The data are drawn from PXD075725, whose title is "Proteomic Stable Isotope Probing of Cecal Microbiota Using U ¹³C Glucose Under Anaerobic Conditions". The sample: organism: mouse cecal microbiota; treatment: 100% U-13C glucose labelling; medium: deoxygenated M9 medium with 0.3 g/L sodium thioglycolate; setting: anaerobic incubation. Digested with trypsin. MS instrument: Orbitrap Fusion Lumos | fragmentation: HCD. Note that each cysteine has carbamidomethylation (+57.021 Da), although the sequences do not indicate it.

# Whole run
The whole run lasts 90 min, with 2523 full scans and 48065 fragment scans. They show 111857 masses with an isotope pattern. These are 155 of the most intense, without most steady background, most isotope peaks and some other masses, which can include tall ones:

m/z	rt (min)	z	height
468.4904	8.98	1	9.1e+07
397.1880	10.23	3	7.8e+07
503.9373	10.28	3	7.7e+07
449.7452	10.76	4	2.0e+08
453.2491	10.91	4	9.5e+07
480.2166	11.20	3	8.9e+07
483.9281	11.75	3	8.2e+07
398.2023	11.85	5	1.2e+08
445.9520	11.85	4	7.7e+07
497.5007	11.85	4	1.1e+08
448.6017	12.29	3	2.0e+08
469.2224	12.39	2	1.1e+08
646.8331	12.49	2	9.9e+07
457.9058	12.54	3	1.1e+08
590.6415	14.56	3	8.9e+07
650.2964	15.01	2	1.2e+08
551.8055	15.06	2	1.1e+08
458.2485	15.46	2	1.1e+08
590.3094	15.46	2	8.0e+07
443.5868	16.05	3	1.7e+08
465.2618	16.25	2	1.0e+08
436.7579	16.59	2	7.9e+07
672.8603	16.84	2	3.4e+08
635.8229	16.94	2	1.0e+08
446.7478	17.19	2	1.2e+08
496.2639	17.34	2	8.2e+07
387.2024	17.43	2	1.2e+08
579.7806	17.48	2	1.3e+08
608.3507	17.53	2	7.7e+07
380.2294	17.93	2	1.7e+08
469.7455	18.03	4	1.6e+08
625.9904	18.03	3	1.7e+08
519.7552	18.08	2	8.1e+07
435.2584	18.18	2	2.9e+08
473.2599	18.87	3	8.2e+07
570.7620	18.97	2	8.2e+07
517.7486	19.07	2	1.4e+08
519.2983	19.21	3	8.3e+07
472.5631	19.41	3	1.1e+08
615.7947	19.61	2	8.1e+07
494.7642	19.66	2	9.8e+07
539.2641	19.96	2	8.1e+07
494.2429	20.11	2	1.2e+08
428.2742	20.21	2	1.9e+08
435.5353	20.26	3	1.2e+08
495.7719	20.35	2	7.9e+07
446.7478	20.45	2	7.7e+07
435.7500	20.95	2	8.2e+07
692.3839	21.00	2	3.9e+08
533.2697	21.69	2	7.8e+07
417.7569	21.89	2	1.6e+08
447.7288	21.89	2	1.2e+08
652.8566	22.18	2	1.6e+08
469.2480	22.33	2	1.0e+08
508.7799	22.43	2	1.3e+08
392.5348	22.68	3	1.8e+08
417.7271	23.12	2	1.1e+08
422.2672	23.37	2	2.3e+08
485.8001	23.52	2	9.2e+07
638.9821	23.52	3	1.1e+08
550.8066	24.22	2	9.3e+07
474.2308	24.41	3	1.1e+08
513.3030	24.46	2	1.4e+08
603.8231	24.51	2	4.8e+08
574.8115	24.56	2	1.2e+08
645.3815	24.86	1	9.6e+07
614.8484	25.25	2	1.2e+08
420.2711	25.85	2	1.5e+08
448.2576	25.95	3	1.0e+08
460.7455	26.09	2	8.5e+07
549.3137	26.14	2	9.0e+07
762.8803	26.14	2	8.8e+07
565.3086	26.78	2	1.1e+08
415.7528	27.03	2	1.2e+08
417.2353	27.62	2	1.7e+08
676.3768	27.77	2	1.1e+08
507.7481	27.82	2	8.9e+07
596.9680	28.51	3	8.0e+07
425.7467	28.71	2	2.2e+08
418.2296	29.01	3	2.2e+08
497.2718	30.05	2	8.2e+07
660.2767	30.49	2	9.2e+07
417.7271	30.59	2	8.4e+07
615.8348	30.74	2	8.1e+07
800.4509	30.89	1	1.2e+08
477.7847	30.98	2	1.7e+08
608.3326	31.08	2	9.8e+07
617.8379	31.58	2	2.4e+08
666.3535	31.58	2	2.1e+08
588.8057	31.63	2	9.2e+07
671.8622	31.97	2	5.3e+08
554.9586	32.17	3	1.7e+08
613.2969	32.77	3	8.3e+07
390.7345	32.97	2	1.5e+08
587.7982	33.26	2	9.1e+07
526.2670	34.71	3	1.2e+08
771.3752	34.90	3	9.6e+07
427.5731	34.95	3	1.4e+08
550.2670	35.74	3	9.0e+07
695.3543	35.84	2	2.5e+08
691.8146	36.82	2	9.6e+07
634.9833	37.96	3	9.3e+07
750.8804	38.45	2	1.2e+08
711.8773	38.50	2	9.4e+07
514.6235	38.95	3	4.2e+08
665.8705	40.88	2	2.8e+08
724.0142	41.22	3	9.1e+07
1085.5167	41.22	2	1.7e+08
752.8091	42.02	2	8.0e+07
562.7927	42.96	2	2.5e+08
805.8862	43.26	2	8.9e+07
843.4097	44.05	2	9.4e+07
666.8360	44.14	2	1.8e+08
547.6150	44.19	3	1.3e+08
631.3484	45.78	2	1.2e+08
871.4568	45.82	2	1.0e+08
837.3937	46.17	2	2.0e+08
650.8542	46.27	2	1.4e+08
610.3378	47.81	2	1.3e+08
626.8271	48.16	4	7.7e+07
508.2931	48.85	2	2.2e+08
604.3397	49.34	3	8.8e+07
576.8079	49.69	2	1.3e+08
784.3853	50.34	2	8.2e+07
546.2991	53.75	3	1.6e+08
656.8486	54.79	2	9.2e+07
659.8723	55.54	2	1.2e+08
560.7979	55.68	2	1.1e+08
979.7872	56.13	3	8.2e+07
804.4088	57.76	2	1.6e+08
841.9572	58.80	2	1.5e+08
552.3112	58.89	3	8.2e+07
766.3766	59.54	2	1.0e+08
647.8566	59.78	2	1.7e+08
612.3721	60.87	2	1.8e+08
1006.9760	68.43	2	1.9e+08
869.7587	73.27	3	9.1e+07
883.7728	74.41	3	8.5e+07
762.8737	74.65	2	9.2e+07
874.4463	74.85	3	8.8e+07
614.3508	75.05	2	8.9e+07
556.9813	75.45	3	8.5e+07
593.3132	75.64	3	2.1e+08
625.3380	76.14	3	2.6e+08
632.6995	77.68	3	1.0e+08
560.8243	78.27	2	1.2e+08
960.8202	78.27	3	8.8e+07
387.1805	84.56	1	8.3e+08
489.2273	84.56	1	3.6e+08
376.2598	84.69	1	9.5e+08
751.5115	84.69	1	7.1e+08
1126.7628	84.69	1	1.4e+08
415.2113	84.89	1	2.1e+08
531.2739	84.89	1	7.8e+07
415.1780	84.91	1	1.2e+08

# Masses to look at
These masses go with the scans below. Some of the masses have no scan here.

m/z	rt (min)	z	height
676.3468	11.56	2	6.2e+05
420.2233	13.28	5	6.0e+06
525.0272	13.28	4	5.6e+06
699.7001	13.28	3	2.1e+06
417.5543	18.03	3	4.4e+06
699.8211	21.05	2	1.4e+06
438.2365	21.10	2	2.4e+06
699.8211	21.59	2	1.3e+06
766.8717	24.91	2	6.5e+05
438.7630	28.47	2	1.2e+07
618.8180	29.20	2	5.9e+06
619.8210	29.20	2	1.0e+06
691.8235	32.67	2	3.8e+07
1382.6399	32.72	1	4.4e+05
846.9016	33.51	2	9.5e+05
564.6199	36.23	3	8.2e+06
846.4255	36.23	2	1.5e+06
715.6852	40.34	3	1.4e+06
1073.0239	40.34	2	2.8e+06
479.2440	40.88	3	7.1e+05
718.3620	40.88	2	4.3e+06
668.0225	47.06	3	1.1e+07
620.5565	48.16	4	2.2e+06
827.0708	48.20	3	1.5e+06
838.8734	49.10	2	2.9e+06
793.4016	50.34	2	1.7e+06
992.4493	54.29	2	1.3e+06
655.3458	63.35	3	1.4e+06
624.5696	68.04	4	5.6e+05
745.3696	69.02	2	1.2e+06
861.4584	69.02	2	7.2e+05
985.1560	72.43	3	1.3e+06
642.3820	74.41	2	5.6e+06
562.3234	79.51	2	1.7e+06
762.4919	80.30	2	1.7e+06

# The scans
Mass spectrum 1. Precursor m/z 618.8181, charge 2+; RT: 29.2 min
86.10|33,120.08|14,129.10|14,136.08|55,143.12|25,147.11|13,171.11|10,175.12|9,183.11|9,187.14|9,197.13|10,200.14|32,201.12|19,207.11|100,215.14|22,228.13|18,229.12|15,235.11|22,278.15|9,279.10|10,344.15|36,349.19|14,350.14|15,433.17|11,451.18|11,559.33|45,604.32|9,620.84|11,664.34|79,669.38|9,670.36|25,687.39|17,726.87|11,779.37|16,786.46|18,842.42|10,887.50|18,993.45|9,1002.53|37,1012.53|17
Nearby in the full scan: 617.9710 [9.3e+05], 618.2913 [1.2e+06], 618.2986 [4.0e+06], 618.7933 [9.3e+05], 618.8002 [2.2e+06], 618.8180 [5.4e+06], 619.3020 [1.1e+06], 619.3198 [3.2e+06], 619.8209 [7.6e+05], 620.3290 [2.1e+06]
Annotated peaks: 86.10 [Imm-L/I], 129.10 [y1-H2O], 136.08 [Imm-Y], 147.11 [y1], 183.11 [internal TV-H2O], 200.14 [internal VQ-CO], 201.12 [internal TV], 207.11 [a2], 228.13 [internal VQ], 235.11 [b2], 278.15 [y2], 279.10 [internal YD], 349.19 [y3], 350.14 [b3], 433.17 [b4-H2O], 451.18 [b4], 559.33 [y5], 670.36 [y6-NH3], 687.39 [y6], 786.46 [y7], 887.50 [y8], 1002.53 [y9]
What it could be:
* AYDTVQPIAMK (prob. 99%)

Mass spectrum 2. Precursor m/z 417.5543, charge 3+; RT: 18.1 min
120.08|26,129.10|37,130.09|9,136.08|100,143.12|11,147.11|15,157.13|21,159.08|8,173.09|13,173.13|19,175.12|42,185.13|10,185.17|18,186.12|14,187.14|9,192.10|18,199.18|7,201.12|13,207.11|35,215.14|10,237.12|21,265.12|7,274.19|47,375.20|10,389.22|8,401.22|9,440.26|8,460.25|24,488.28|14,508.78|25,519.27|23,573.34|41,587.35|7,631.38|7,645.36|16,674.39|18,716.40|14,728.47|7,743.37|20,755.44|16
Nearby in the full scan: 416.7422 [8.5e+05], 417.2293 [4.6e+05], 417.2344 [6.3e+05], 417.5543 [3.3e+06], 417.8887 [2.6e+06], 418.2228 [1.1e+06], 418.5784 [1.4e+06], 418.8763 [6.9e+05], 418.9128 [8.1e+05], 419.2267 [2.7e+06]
Annotated peaks: 136.08 [Imm-Y], 175.12 [y1], 207.11 [a2], 274.19 [y2], 389.22 [y3], 508.78 [y9^2]
What it could be:
* AYAADTLRDVR (prob. 50%)

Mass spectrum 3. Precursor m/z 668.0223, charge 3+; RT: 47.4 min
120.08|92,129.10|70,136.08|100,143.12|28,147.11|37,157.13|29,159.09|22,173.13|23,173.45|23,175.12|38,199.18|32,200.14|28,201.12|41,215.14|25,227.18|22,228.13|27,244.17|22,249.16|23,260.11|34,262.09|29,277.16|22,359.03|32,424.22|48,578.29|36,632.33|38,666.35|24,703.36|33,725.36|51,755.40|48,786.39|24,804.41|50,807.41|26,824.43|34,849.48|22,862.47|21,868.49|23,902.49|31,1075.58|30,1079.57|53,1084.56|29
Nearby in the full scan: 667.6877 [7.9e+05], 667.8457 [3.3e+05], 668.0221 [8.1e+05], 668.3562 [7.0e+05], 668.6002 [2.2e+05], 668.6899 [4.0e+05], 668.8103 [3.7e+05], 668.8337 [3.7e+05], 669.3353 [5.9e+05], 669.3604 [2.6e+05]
Annotated peaks: none made
What it could be: unknown
Part of the spectrum fits: TRETPVAISELTAGDIEAK (3+), giving 147.11 [y1], 632.33 [y6], 703.36 [y7], 755.40 [b7], 804.41 [y8], 868.49 [b8], 1084.56 [b10]

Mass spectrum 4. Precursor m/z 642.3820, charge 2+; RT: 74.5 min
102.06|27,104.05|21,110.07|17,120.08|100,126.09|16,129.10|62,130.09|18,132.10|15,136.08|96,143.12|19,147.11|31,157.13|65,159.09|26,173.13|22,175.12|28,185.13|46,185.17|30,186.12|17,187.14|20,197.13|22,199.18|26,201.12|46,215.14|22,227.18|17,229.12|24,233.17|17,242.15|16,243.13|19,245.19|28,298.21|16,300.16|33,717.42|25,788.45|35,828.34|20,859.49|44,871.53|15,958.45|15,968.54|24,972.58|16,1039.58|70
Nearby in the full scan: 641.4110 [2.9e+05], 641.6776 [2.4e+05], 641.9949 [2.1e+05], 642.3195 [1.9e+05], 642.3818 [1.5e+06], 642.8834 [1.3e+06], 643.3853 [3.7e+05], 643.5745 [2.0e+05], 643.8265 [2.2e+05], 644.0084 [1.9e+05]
Annotated peaks: 102.06 [Imm-E], 132.10 [y1], 157.13 [a2], 185.13 [b2], 227.18 [y2-H2O], 245.19 [y2], 298.21 [y3-H2O], 300.16 [b3], 871.53 [y8], 968.54 [b9], 1039.58 [b10]
What it could be:
* LADLENKIAAIL (prob. 90%)

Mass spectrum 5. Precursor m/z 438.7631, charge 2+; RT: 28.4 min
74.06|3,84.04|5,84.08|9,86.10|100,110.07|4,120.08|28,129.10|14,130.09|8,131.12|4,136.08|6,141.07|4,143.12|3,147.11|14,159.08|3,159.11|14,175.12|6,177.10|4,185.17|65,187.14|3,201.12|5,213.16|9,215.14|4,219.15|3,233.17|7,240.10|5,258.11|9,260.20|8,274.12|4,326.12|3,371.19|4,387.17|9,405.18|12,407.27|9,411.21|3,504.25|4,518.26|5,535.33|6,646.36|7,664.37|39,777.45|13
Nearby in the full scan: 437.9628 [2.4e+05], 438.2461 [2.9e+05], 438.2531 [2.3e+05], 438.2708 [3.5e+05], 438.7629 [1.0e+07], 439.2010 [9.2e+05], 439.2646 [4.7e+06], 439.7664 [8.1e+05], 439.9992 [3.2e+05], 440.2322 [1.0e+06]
Annotated peaks: 84.04 [Imm-E-H2O], 84.08 [Imm-K-NH3], 86.10 [Imm-L/I], 120.08 [Imm-F], 129.10 [y1-H2O], 130.09 [y1-NH3], 147.11 [y1], 185.17 [a2], 213.16 [b2], 240.10 [internal EQ-H2O], 258.11 [internal EQ], 260.20 [y2], 371.19 [internal IEQ], 387.17 [internal EQF-H2O], 405.18 [internal EQF], 407.27 [y3], 518.26 [internal IEQF], 535.33 [y4], 646.36 [y5-H2O], 664.37 [y5], 777.45 [y6]
What it could be:
* VIEQFIK (prob. 99%)

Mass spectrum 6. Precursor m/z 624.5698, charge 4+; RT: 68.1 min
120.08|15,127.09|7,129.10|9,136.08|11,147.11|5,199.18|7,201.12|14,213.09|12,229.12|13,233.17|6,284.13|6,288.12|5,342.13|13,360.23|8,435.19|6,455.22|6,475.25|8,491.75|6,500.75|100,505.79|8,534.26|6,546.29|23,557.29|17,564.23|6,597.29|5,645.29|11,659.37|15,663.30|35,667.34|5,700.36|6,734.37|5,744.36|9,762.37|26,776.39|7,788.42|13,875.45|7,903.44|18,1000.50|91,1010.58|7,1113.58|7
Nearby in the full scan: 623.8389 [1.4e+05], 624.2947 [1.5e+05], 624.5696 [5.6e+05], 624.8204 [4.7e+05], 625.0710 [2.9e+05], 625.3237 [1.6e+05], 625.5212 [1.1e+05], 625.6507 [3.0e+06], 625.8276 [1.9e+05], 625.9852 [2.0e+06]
Annotated peaks: 127.09 [a2], 136.08 [Imm-Y], 284.13 [b3], 505.79 [y8^2], 534.26 [internal YEQL], 667.34 [y16^3], 700.36 [y17^3], 1000.50 [y16^2], 1010.58 [y8]
What it could be:
* GPELVGMHYEQLMPWVKPVER (prob. 60%)

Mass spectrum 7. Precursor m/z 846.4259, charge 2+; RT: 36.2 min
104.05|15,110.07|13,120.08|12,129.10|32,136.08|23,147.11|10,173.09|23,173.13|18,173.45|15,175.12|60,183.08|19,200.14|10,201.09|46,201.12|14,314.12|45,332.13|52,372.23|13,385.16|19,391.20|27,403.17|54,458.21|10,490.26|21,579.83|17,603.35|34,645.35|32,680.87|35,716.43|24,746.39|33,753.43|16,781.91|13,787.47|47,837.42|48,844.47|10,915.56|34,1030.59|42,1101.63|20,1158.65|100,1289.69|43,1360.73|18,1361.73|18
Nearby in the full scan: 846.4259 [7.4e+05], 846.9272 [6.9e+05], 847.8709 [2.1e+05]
Annotated peaks: 104.05 [Imm-M], 173.09 [a2], 173.13 [internal VT-CO], 175.12 [y1], 183.08 [b2-H2O], 200.14 [internal KA], 201.09 [b2], 201.12 [internal VT], 314.12 [b3-H2O], 332.13 [b3], 385.16 [b4-H2O], 391.20 [y3], 403.17 [b4], 490.26 [y4], 579.83 [y11^2], 603.35 [y5], 645.35 [y12^2], 680.87 [y13^2], 716.43 [y6], 746.39 [y14^2], 781.91 [y15^2], 787.47 [y7], 837.42 [precursor-H2O^2], 915.56 [y8], 1030.59 [y9], 1101.63 [y10], 1158.65 [y11], 1289.69 [y12], 1360.73 [y13], 1361.73 [y13 M+1]
What it could be:
* EAMAMGADKAILVTDR (prob. 99%)

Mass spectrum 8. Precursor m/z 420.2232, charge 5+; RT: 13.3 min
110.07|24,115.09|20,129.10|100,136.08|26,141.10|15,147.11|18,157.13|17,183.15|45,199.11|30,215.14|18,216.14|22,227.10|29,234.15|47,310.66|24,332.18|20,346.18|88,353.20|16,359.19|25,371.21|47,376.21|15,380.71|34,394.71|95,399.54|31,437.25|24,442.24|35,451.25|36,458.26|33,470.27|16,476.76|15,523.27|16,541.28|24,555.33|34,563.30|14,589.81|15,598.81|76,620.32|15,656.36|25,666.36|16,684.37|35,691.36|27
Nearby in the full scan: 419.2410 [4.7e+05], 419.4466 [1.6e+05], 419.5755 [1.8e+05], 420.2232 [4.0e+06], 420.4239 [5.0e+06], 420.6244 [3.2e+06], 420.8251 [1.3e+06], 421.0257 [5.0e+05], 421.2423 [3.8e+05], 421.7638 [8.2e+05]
Annotated peaks: 110.07 [Imm-H], 129.10 [y1-H2O], 147.11 [y1], 199.11 [internal EP-CO], 216.14 [y2-H2O], 227.10 [internal EP], 234.15 [y2], 310.66 [b6^2], 346.18 [b7^2], 353.20 [y3-H2O], 371.21 [y3], 376.21 [b4-H2O], 394.71 [b8^2], 399.54 [y10^3], 442.24 [b9-H2O^2], 451.25 [b9^2], 470.27 [y4], 476.76 [y8-H2O^2], 523.27 [b5], 541.28 [y9-H2O^2], 589.81 [y10-H2O^2], 598.81 [y10^2], 620.32 [b6], 656.36 [y5], 691.36 [b7]
What it could be:
* GAKHEPAPIPEEGKWVHSK (prob. 99%)

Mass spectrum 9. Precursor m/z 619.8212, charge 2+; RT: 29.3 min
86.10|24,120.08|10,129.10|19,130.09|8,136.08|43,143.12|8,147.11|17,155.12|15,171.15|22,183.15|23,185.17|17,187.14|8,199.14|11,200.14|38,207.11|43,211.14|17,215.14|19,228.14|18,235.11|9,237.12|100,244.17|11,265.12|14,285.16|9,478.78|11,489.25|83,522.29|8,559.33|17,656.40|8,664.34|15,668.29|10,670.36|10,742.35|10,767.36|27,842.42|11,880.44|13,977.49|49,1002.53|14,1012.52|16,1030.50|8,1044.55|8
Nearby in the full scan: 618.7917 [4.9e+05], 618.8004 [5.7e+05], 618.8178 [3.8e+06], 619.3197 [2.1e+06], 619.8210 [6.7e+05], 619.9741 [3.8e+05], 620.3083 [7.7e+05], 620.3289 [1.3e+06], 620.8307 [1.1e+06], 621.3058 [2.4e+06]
Annotated peaks: 86.10 [Imm-L/I], 129.10 [y1-H2O], 130.09 [y1-NH3], 136.08 [Imm-Y], 147.11 [y1], 207.11 [a2], 235.11 [b2], 559.33 [y5], 670.36 [y6-NH3], 1002.53 [y9]
What it could be:
* AYDTVQPIAMK selected as M+2 (prob. 65%)

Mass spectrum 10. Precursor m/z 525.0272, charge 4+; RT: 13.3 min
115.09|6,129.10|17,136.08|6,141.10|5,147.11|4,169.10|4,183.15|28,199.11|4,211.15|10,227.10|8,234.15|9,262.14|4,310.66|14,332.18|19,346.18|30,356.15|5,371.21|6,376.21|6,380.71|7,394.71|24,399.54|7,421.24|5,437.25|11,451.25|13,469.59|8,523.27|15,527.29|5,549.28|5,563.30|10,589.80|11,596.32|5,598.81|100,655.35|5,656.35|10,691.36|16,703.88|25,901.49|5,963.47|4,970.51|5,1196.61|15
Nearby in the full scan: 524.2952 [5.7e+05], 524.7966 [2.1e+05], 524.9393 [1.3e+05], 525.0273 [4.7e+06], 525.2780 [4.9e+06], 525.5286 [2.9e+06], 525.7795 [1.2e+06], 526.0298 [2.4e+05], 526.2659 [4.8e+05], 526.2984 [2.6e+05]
Same neutral mass as scan 8, in a different charge state and at about the same time. The peaks in common include scan 8's b8^2, b9^2, y1, y2, y3, y5, y10^2 and y10^3.
Annotated peaks: 129.10 [y1-H2O], 141.10 [internal PA-CO], 147.11 [y1], 169.10 [internal PA], 183.15 [internal PI-CO], 199.11 [internal EP-CO], 211.15 [internal PI], 227.10 [internal EP], 234.15 [y2], 262.14 [b5^2], 310.66 [b6^2], 346.18 [b7^2], 356.15 [internal PEE], 371.21 [y3], 376.21 [b4-H2O], 394.71 [b8^2], 399.54 [y10^3], 421.24 [y7^2], 451.25 [b9^2], 469.59 [y12^3], 523.27 [b5], 589.80 [y10-H2O^2], 598.81 [y10^2], 655.35 [y11^2], 656.35 [y5], 691.36 [b7], 703.88 [y12^2], 901.49 [b9], 970.51 [y8], 1196.61 [y10]
What it could be:
* GAKHEPAPIPEEGKWVHSK (prob. 99%)

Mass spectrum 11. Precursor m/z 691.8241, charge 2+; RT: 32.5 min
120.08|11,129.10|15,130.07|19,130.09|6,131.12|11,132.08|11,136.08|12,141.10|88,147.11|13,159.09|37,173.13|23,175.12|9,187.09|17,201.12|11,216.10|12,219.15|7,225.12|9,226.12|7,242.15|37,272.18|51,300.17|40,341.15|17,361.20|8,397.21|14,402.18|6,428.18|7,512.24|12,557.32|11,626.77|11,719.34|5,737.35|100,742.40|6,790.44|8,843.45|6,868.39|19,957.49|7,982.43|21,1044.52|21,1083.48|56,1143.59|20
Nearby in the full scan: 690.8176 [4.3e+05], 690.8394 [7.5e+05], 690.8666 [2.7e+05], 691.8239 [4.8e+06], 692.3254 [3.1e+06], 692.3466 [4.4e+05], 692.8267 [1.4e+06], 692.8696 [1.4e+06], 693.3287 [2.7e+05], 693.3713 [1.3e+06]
Annotated peaks: 129.10 [y1-H2O], 130.09 [y1-NH3], 136.08 [Imm-Y], 147.11 [y1], 159.09 [Imm-W], 216.10 [internal TN], 226.12 [internal PQ], 272.18 [a2], 300.17 [b2], 341.15 [internal PQD], 397.21 [y3], 402.18 [internal WTN], 428.18 [internal PQDS], 512.24 [y4], 626.77 [y10-NH3^2], 719.34 [y6-H2O], 737.35 [y6], 868.39 [y7], 982.43 [y8], 1083.48 [y9]
What it could be:
* IWTNMPQDSYK (prob. 99%)

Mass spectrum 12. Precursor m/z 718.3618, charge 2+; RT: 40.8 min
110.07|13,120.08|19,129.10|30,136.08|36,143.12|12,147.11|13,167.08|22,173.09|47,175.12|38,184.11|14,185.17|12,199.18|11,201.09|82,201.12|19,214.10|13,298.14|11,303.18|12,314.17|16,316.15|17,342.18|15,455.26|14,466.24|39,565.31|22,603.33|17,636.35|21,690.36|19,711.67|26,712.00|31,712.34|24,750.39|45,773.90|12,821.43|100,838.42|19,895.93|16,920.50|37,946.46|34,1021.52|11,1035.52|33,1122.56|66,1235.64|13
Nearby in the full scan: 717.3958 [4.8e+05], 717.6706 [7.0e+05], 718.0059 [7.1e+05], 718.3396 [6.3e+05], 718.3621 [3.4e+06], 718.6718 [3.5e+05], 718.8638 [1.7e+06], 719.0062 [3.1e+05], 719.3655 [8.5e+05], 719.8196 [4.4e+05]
Annotated peaks: 136.08 [Imm-Y], 173.09 [a2], 175.12 [y1], 201.09 [b2], 201.12 [internal IS], 298.14 [internal ISD-H2O], 303.18 [y2], 314.17 [b3], 316.15 [internal ISD], 466.24 [y3], 565.31 [y4], 636.35 [y5], 750.39 [y6], 821.43 [y7], 920.50 [y8], 1035.52 [y9], 1122.56 [y10], 1235.64 [y11]
What it could be:
* AEISDVANAVYQR (prob. 99%)

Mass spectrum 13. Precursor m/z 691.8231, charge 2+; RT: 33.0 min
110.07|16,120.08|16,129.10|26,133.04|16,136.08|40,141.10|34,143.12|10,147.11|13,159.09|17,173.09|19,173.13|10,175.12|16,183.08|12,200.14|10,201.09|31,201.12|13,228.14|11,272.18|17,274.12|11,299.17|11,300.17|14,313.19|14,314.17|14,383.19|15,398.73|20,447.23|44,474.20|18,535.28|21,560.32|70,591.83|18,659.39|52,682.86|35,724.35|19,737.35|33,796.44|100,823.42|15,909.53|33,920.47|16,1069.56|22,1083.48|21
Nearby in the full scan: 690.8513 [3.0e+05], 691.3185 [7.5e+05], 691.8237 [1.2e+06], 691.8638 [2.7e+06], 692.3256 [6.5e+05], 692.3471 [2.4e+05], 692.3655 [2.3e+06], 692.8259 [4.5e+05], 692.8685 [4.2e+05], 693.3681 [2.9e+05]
The same precursor as scan 11 and at about the same time. Shared peaks include that scan's b2, y1, y6 and y9.
Annotated peaks: 129.10 [y1-H2O], 136.08 [Imm-Y], 147.11 [y1], 159.09 [Imm-W], 272.18 [a2], 300.17 [b2], 737.35 [y6], 1083.48 [y9]
What it could be:
* IWTNMPQDSYK (prob. 90%)
Probably mixed in: EALCIHVLGGTGR (2+), giving 175.12 [y1], 201.09 [b2], 314.17 [b3], 447.23 [y5], 474.20 [b4], 560.32 [y6], 659.39 [y7], 724.35 [b6], 796.44 [y8], 823.42 [b7], 909.53 [y9], 1069.56 [y10]

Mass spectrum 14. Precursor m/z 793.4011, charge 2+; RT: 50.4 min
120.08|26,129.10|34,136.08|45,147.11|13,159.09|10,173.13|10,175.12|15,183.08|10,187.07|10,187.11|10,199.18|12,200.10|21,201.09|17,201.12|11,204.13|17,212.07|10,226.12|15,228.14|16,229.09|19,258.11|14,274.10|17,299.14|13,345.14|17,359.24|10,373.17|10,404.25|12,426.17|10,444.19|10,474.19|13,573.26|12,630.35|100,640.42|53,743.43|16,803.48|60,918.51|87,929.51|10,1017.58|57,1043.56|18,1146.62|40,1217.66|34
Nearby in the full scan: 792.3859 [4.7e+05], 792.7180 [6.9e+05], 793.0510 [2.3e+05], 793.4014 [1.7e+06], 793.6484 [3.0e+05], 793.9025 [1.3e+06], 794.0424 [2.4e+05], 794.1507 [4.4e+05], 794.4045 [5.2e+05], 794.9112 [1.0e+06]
Annotated peaks: 129.10 [y1-H2O], 147.11 [y1], 159.09 [Imm-W], 187.11 [y2-NH3], 204.13 [y2], 212.07 [b2-NH3], 229.09 [b2], 404.25 [y4], 426.17 [b4-H2O], 444.19 [b4], 630.35 [y6], 743.43 [y7], 929.51 [y8], 1043.56 [y9]
What it could be:
* NNNTVNWIPESIGK (prob. 99%)

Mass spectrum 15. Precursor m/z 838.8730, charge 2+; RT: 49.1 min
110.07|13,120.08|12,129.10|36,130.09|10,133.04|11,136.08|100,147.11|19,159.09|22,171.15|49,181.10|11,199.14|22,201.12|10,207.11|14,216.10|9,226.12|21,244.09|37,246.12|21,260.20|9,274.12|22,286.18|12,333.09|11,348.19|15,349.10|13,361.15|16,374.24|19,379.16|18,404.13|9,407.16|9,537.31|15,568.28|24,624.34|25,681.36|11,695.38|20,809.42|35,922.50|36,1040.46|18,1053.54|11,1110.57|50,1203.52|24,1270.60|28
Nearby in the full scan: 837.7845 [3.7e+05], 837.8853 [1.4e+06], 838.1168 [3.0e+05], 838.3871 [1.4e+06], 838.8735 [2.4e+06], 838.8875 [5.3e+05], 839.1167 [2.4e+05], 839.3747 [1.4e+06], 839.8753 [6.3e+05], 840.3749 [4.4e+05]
Annotated peaks: 129.10 [y1-H2O], 130.09 [y1-NH3], 133.04 [Imm-C(cam)], 136.08 [Imm-Y], 147.11 [y1], 216.10 [a3], 244.09 [b3], 260.20 [y2], 349.10 [internal CGM], 374.24 [y3], 379.16 [a4], 407.16 [b4], 537.31 [y4], 624.34 [y5], 695.38 [y6], 809.42 [y7], 922.50 [y8], 1053.54 [y9], 1110.57 [y10], 1270.60 [y11]
What it could be:
* GDAYCGMLNASYNLK (prob. 99%)

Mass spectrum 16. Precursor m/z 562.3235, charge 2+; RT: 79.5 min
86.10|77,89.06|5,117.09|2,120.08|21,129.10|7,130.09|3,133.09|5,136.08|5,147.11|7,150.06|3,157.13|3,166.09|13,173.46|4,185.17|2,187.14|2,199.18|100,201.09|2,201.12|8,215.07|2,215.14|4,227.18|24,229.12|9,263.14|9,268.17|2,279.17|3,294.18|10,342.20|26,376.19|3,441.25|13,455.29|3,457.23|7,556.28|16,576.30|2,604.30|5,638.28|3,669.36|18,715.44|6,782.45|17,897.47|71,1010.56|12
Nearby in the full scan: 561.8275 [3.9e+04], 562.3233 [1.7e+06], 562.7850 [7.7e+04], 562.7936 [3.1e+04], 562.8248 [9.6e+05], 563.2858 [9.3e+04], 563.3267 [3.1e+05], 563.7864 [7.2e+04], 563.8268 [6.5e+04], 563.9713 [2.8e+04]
Annotated peaks: 86.10 [Imm-L/I], 120.08 [Imm-F], 129.10 [y1-H2O], 130.09 [y1-NH3], 147.11 [y1], 199.18 [a2], 201.12 [internal LD-CO], 227.18 [b2], 229.12 [internal LD], 294.18 [y2], 342.20 [b3], 376.19 [internal IDF], 441.25 [y3], 455.29 [b4], 457.23 [internal DLID], 556.28 [y4], 669.36 [y5], 782.45 [y6], 897.47 [y7], 1010.56 [y8]
What it could be:
* LLDLIDFFK (prob. 99%)

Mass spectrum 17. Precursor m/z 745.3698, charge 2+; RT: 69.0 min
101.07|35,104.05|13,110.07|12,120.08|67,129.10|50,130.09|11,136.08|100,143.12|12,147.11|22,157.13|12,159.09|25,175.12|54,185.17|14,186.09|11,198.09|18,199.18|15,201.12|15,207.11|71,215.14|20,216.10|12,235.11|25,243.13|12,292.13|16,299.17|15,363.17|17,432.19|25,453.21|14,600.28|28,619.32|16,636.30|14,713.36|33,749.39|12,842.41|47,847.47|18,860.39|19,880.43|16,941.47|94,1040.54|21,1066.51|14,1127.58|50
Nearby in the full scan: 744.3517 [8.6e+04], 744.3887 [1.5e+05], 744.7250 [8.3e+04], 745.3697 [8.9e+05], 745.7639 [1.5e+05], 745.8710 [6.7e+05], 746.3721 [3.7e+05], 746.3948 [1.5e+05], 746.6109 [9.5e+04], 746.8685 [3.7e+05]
Annotated peaks: 101.07 [Imm-Q], 120.08 [Imm-F], 136.08 [Imm-Y], 175.12 [y1], 198.09 [internal QS-H2O], 207.11 [a2], 215.14 [internal EL-CO], 216.10 [internal QS], 235.11 [b2], 243.13 [internal EL], 292.13 [internal YQ], 363.17 [b3], 432.19 [b4-H2O], 453.21 [y3], 600.28 [y4], 619.32 [y10-H2O^2], 713.36 [y5], 842.41 [y6], 941.47 [y7], 1040.54 [y8], 1127.58 [y9]
What it could be:
* AYQSVVELFYDR (prob. 99%)

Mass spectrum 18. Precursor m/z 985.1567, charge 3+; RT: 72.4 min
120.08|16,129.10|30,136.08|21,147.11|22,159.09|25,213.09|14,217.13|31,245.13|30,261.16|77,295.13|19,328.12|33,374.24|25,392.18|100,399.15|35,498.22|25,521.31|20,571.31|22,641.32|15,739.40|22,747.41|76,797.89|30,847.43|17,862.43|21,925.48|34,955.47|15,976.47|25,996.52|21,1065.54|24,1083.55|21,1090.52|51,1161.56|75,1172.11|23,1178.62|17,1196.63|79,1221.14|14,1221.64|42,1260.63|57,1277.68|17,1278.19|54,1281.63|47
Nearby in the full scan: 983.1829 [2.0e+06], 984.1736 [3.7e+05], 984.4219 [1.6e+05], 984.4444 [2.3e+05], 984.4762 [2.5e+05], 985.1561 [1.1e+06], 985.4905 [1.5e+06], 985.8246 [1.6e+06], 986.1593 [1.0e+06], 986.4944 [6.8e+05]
Annotated peaks: 120.08 [Imm-F], 129.10 [y1-H2O], 147.11 [y1], 159.09 [Imm-W], 213.09 [internal DP], 261.16 [y2], 328.12 [internal PDD], 374.24 [y3], 399.15 [internal PDDA], 498.22 [internal PDDAV], 521.31 [y4], 571.31 [b5], 739.40 [b7], 747.41 [y6], 797.89 [b15^2], 847.43 [b16^2], 862.43 [y7], 925.48 [b8], 976.47 [y8], 996.52 [b9], 1065.54 [b10-H2O], 1083.55 [b10], 1090.52 [y9], 1161.56 [y10], 1178.62 [b11-H2O], 1196.63 [b11], 1260.63 [y11]
What it could be:
* KLDVDPAWASLPDDAVVANNDPEFINK (prob. 99%)

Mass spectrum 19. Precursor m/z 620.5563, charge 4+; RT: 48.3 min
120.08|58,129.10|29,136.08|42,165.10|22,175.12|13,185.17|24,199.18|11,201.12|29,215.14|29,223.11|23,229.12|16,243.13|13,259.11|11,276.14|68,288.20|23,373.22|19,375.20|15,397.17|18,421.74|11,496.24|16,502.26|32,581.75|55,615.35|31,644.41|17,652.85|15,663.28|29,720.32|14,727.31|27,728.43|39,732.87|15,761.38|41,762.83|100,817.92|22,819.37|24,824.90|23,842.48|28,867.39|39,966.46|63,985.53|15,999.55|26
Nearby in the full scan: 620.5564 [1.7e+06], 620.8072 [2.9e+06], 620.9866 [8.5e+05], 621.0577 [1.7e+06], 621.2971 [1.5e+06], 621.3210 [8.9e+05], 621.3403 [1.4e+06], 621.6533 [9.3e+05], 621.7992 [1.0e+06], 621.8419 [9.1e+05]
Annotated peaks: 120.08 [Imm-F], 136.08 [Imm-Y], 175.12 [y1], 421.74 [b7^2], 581.75 [y9^2], 615.35 [b5], 663.28 [y10^2], 727.31 [y11^2], 762.83 [y12^2], 819.37 [y13^2], 842.48 [b7], 867.39 [y14-NH3^2]
What it could be:
* FKLPENLIAQYPSENRDECR (prob. 90%)

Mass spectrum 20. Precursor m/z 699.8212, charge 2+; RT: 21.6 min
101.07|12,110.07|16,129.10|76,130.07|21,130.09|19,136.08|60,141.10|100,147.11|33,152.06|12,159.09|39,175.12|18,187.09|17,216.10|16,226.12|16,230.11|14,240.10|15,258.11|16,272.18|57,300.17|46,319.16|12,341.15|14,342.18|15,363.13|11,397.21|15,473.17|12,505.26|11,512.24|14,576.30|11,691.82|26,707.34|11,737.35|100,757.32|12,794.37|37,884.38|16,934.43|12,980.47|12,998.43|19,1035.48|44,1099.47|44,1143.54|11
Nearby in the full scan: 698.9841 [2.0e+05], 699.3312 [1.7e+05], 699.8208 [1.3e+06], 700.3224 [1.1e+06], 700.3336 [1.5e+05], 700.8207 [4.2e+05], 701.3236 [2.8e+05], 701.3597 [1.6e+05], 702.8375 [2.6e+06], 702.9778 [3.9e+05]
Relative to scan 11, this peptide measures about 15.99 Da heavier. Shared peaks include that scan's b2, y1, y3, y4 and y6. Shifted by that mass: scan 11's y7 to 884.38, y8 to 998.43, y9 to 1099.47.
Annotated peaks: 101.07 [Imm-Q], 129.10 [y1-H2O], 130.09 [y1-NH3], 136.08 [Imm-Y], 147.11 [y1], 159.09 [Imm-W], 216.10 [internal TN], 226.12 [internal PQ], 272.18 [a2], 300.17 [b2], 341.15 [internal PQD], 363.13 [internal TNM(ox)], 397.21 [y3], 512.24 [y4], 737.35 [y6], 884.38 [y7], 934.43 [y8-CH4SO], 998.43 [y8], 1035.48 [y9-CH4SO], 1099.47 [y9]
What it could be:
* IWTNM(ox)PQDSYK (prob. 99%)

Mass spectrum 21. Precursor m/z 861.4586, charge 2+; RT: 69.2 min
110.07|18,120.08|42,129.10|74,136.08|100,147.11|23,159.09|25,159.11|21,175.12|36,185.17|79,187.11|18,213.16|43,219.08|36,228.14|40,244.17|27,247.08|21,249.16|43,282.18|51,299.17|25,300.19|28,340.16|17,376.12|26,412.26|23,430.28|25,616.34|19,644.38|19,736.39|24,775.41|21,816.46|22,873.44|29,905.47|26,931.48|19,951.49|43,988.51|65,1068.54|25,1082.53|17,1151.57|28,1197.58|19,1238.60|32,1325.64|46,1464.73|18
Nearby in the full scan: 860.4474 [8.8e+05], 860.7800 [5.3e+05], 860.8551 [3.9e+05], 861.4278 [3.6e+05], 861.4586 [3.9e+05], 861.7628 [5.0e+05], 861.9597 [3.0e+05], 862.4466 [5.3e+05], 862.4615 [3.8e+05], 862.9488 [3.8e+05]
Annotated peaks: 120.08 [Imm-F], 129.10 [y1-H2O], 136.08 [Imm-Y], 147.11 [y1], 228.14 [b3], 244.17 [y2], 412.26 [b5], 905.47 [y9], 1068.54 [y10], 1197.58 [y11]
What it could be:
* GAVIALEYGVEGFATPK (prob. 90%)

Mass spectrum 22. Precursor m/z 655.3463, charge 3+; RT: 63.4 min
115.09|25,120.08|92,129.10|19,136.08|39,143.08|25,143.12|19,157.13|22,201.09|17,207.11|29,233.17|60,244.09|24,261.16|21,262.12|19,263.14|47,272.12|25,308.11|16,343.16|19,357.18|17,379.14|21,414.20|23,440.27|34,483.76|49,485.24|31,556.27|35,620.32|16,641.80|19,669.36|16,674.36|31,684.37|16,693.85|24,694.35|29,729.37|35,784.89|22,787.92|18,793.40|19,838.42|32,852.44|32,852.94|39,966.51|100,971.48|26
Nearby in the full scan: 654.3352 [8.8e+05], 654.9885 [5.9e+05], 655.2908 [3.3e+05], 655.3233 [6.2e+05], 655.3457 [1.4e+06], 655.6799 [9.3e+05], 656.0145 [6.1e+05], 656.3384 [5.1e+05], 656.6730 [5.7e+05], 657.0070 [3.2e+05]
Annotated peaks: 120.08 [Imm-F], 129.10 [y1-H2O], 136.08 [Imm-Y], 233.17 [a2], 261.16 [b2], 357.18 [internal LEN], 674.36 [y12^2], 787.92 [y14^2], 852.44 [y15^2], 852.94 [y15^2 M+1]
What it could be:
* FLENIIDGYSNLNPARK (prob. 60%)

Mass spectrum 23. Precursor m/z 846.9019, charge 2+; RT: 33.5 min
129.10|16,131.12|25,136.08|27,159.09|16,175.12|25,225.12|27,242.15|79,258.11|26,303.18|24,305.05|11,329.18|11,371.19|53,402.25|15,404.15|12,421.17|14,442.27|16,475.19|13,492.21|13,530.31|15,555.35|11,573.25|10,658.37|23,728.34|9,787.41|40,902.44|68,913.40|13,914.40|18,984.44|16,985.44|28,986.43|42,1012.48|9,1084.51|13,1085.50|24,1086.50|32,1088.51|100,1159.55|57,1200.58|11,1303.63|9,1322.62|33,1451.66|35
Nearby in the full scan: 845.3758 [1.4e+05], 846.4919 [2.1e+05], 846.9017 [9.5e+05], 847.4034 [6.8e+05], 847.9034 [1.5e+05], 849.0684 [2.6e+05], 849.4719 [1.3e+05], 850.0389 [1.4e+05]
Annotated peaks: 136.08 [Imm-Y], 159.09 [Imm-W], 175.12 [y1], 225.12 [b2-NH3], 242.15 [b2], 258.11 [internal QE], 303.18 [y2], 371.19 [b3], 402.25 [y3], 421.17 [internal QEY], 492.21 [internal QEYA], 530.31 [y4], 658.37 [y5], 787.41 [y6], 902.44 [y7], 1088.51 [y8], 1159.55 [y9], 1322.62 [y10], 1451.66 [y11]
What it could be:
* IQEYAWDEQQVQR (prob. 99%)

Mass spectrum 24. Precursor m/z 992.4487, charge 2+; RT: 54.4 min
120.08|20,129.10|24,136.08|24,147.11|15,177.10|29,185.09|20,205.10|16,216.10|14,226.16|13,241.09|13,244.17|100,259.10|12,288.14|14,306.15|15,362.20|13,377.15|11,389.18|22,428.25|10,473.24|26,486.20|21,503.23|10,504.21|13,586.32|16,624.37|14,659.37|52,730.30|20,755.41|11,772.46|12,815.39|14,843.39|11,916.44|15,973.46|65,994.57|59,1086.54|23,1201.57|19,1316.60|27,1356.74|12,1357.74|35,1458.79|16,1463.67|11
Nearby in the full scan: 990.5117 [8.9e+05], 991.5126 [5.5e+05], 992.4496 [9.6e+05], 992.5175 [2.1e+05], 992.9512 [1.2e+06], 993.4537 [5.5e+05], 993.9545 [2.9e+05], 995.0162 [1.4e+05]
Annotated peaks: 120.08 [Imm-F], 129.10 [y1-H2O], 147.11 [y1], 177.10 [a2], 205.10 [b2], 216.10 [internal TN], 226.16 [y2-H2O], 244.17 [y2], 288.14 [b3-H2O], 306.15 [b3], 377.15 [internal NFD], 389.18 [b4-H2O], 473.24 [y4], 503.23 [b5-H2O], 504.21 [b5-NH3], 586.32 [y5], 815.39 [y7], 916.44 [y8], 973.46 [y9], 1086.54 [y10], 1201.57 [y11], 1316.60 [y12], 1463.67 [y13]
What it could be:
* GFTTNFDDLGTNDINDPK (prob. 99%)

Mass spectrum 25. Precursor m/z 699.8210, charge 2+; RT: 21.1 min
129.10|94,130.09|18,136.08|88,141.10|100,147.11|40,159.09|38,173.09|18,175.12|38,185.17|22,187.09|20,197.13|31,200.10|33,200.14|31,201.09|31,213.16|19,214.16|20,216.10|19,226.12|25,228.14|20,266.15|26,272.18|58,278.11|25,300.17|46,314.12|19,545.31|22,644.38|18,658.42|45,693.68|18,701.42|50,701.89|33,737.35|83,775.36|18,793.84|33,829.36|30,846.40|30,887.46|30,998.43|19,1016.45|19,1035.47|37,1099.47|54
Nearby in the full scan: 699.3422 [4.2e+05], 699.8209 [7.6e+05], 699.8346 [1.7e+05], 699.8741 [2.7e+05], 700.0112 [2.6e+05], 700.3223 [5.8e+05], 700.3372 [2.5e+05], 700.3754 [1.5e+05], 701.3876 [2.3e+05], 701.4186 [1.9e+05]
Same precursor as scan 20 and at about the same time. Shared peaks include scan 20's b2, y1, y6, y8 and y9.
Annotated peaks: 129.10 [y1-H2O], 130.09 [y1-NH3], 136.08 [Imm-Y], 147.11 [y1], 159.09 [Imm-W], 272.18 [a2], 300.17 [b2], 737.35 [y6], 998.43 [y8], 1035.47 [y9-CH4SO], 1099.47 [y9]
What it could be:
* IWTNM(ox)PQDSYK (prob. 90%)

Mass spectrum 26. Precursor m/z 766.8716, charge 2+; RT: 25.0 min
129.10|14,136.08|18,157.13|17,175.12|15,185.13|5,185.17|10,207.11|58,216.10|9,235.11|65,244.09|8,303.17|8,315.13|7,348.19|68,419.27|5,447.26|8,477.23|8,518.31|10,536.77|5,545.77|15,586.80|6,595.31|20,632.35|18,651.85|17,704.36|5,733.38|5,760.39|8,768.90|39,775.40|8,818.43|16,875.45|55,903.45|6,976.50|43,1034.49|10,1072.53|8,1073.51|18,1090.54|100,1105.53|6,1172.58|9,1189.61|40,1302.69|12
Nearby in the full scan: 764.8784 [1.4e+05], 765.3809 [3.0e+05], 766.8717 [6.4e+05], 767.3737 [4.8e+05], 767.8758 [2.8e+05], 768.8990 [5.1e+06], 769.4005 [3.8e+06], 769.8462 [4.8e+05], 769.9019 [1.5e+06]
Annotated peaks: 129.10 [y1-H2O], 157.13 [a2], 185.13 [b2], 477.23 [y4], 704.36 [y6], 775.40 [y7], 903.45 [y8], 1034.49 [y9], 1105.53 [y10]
What it could be:
* AIDQAMQANLSNEK (prob. 90%)

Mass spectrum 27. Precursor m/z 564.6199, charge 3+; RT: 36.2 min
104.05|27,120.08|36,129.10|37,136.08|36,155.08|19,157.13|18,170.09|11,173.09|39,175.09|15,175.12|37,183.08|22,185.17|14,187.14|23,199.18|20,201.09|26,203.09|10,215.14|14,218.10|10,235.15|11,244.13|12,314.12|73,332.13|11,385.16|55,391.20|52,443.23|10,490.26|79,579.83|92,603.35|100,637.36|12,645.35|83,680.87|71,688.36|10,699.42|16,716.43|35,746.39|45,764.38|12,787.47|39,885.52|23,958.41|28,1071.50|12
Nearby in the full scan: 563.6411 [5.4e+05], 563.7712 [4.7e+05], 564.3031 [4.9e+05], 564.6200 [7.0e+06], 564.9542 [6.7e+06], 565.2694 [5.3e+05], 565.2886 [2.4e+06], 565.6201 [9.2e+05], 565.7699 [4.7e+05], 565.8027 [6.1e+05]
Same neutral mass as scan 7, in a different charge state and at about the same time. Recurring here: that scan's y4, y5, y6, y7, y11^2, y12^2, y13^2 and y14^2.
Annotated peaks: 104.05 [Imm-M], 173.09 [a2], 175.09 [internal AM-CO], 175.12 [y1], 183.08 [b2-H2O], 201.09 [b2], 203.09 [internal AM], 244.13 [internal DK], 314.12 [b3-H2O], 332.13 [b3], 385.16 [b4-H2O], 391.20 [y3], 490.26 [y4], 579.83 [y11^2], 603.35 [y5], 645.35 [y12^2], 680.87 [y13^2], 716.43 [y6], 746.39 [y14^2], 787.47 [y7], 958.41 [b10-H2O], 1071.50 [b11-H2O]
What it could be:
* EAMAMGADKAILVTDR (prob. 99%)

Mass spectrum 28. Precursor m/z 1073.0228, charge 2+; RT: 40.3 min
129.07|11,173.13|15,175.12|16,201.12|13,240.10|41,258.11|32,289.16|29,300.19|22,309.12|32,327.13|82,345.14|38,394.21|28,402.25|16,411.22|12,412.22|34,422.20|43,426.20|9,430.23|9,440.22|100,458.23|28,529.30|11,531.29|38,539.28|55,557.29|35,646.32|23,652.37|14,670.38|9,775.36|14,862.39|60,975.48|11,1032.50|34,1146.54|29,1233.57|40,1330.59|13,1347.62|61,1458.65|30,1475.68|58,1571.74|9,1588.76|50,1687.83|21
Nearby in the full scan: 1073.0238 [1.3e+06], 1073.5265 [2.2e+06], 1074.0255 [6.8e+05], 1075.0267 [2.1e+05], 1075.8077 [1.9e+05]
Annotated peaks: 173.13 [internal SI-CO], 175.12 [y1], 201.12 [internal SI], 240.10 [b2-H2O], 258.11 [b2], 289.16 [y2], 300.19 [internal SIV], 327.13 [b3-H2O], 345.14 [b3], 402.25 [y3], 430.23 [a4], 440.22 [b4-H2O], 458.23 [b4], 529.30 [a5], 531.29 [y4], 539.28 [b5-H2O], 557.29 [b5], 646.32 [y5], 652.37 [b6-H2O], 670.38 [b6], 775.36 [y6], 862.39 [y7], 975.48 [y8], 1032.50 [y9], 1146.54 [y10], 1233.57 [y11], 1330.59 [y12-NH3], 1347.62 [y12], 1458.65 [y13-NH3], 1475.68 [y13], 1571.74 [y14-NH3], 1588.76 [y14], 1687.83 [y15]
What it could be:
* EQSIVIQNSNGLSEDEINR (prob. 99%)

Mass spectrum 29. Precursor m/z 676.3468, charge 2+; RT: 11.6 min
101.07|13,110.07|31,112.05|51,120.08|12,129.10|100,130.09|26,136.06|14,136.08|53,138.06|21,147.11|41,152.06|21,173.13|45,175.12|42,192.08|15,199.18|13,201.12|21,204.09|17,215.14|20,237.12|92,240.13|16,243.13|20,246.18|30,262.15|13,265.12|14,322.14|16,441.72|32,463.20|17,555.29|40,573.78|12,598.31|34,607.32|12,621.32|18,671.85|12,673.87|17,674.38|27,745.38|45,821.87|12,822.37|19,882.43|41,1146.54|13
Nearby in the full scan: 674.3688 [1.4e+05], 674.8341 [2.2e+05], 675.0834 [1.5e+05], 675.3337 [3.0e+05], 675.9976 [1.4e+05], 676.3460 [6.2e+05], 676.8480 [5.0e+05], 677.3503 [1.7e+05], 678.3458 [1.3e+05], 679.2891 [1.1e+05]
Annotated peaks: 101.07 [Imm-Q], 110.07 [Imm-H], 120.08 [Imm-F], 175.12 [y1], 215.14 [a2], 243.13 [b2], 441.72 [y7^2], 555.29 [y10^2], 598.31 [y5], 607.32 [b6], 745.38 [y6], 882.43 [y7]
What it could be:
* LEAGVHFGHQTR (prob. 90%)

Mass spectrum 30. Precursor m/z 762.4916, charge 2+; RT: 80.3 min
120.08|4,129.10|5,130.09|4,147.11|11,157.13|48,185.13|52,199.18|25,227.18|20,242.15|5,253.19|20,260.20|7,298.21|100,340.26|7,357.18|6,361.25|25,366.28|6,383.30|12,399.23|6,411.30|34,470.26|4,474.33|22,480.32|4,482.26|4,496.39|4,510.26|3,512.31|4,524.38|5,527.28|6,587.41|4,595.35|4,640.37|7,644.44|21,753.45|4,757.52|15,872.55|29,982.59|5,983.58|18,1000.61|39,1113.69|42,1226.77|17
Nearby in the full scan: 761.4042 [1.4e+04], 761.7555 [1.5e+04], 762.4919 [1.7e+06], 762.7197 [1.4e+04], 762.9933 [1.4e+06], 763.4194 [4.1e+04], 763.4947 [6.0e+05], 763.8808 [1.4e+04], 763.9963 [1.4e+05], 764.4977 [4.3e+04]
Annotated peaks: 129.10 [y1-H2O], 130.09 [y1-NH3], 147.11 [y1], 157.13 [a2], 185.13 [b2], 199.18 [internal LL-CO], 227.18 [internal LL], 242.15 [internal LQ], 260.20 [y2], 298.21 [b3], 340.26 [internal LLL], 357.18 [internal LQD], 361.25 [y3], 383.30 [a4], 399.23 [internal DLGI], 411.30 [b4], 470.26 [internal LLQD], 474.33 [y4], 496.39 [a5], 524.38 [b5], 587.41 [y5], 644.44 [y6], 757.52 [y7], 872.55 [y8], 982.59 [y9-H2O], 983.58 [y9-NH3], 1000.61 [y9], 1113.69 [y10], 1226.77 [y11]
What it could be:
* ALLLLQDLGILTLK (prob. 99%)

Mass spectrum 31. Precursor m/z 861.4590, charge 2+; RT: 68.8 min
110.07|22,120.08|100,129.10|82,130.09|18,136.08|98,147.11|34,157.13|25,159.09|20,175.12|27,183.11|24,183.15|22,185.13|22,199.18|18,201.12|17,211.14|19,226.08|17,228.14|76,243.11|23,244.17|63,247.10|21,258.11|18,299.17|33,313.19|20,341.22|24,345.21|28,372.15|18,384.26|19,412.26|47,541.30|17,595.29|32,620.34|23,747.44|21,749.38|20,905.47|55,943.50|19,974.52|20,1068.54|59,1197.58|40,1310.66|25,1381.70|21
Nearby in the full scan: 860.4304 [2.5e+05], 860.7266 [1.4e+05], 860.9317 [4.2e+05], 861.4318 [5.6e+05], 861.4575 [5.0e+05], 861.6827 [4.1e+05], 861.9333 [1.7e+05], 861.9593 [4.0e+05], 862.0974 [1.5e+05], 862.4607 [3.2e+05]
Same precursor as scan 21 and at about the same time. Shared peaks include scan 21's b3, b5, y1, y2, y9, y10 and y11.
Annotated peaks: 120.08 [Imm-F], 129.10 [y1-H2O], 130.09 [y1-NH3], 136.08 [Imm-Y], 147.11 [y1], 157.13 [internal IA-CO], 185.13 [internal IA], 228.14 [b3], 244.17 [y2], 341.22 [b4], 345.21 [y3], 384.26 [a5], 412.26 [b5], 620.34 [y6], 749.38 [y7], 905.47 [y9], 1068.54 [y10], 1197.58 [y11], 1310.66 [y12], 1381.70 [y13]
What it could be:
* GAVIALEYGVEGFATPK (prob. 99%)

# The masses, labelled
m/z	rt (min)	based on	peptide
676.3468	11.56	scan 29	LEAGVHFGHQTR
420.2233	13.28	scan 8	GAKHEPAPIPEEGKWVHSK
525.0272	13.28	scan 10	GAKHEPAPIPEEGKWVHSK
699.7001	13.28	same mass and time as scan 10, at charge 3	GAKHEPAPIPEEGKWVHSK
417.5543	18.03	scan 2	AYAADTLRDVR (only a guess)
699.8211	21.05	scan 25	IWTNM(ox)PQDSYK
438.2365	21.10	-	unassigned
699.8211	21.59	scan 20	IWTNM(ox)PQDSYK
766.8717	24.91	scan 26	AIDQAMQANLSNEK
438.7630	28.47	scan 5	VIEQFIK
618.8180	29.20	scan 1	AYDTVQPIAMK
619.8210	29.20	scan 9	AYDTVQPIAMK selected as M+2 (uncertain)
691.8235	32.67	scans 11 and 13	IWTNMPQDSYK
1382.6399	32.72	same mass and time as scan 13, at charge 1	IWTNMPQDSYK
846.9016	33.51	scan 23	IQEYAWDEQQVQR
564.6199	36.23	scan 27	EAMAMGADKAILVTDR
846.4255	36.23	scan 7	EAMAMGADKAILVTDR
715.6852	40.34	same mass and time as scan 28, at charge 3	EQSIVIQNSNGLSEDEINR
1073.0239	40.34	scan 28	EQSIVIQNSNGLSEDEINR
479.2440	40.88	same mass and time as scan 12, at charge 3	AEISDVANAVYQR
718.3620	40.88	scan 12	AEISDVANAVYQR
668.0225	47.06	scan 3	unassigned
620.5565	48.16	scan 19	FKLPENLIAQYPSENRDECR
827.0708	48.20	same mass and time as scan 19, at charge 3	FKLPENLIAQYPSENRDECR
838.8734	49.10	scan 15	GDAYCGMLNASYNLK
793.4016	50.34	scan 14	NNNTVNWIPESIGK
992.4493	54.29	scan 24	GFTTNFDDLGTNDINDPK
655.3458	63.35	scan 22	FLENIIDGYSNLNPARK (uncertain)
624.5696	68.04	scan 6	GPELVGMHYEQLMPWVKPVER (uncertain)
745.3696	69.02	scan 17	AYQSVVELFYDR
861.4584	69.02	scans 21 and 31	GAVIALEYGVEGFATPK
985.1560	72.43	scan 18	KLDVDPAWASLPDDAVVANNDPEFINK
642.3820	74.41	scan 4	LADLENKIAAIL
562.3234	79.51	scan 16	LLDLIDFFK
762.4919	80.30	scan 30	ALLLLQDLGILTLK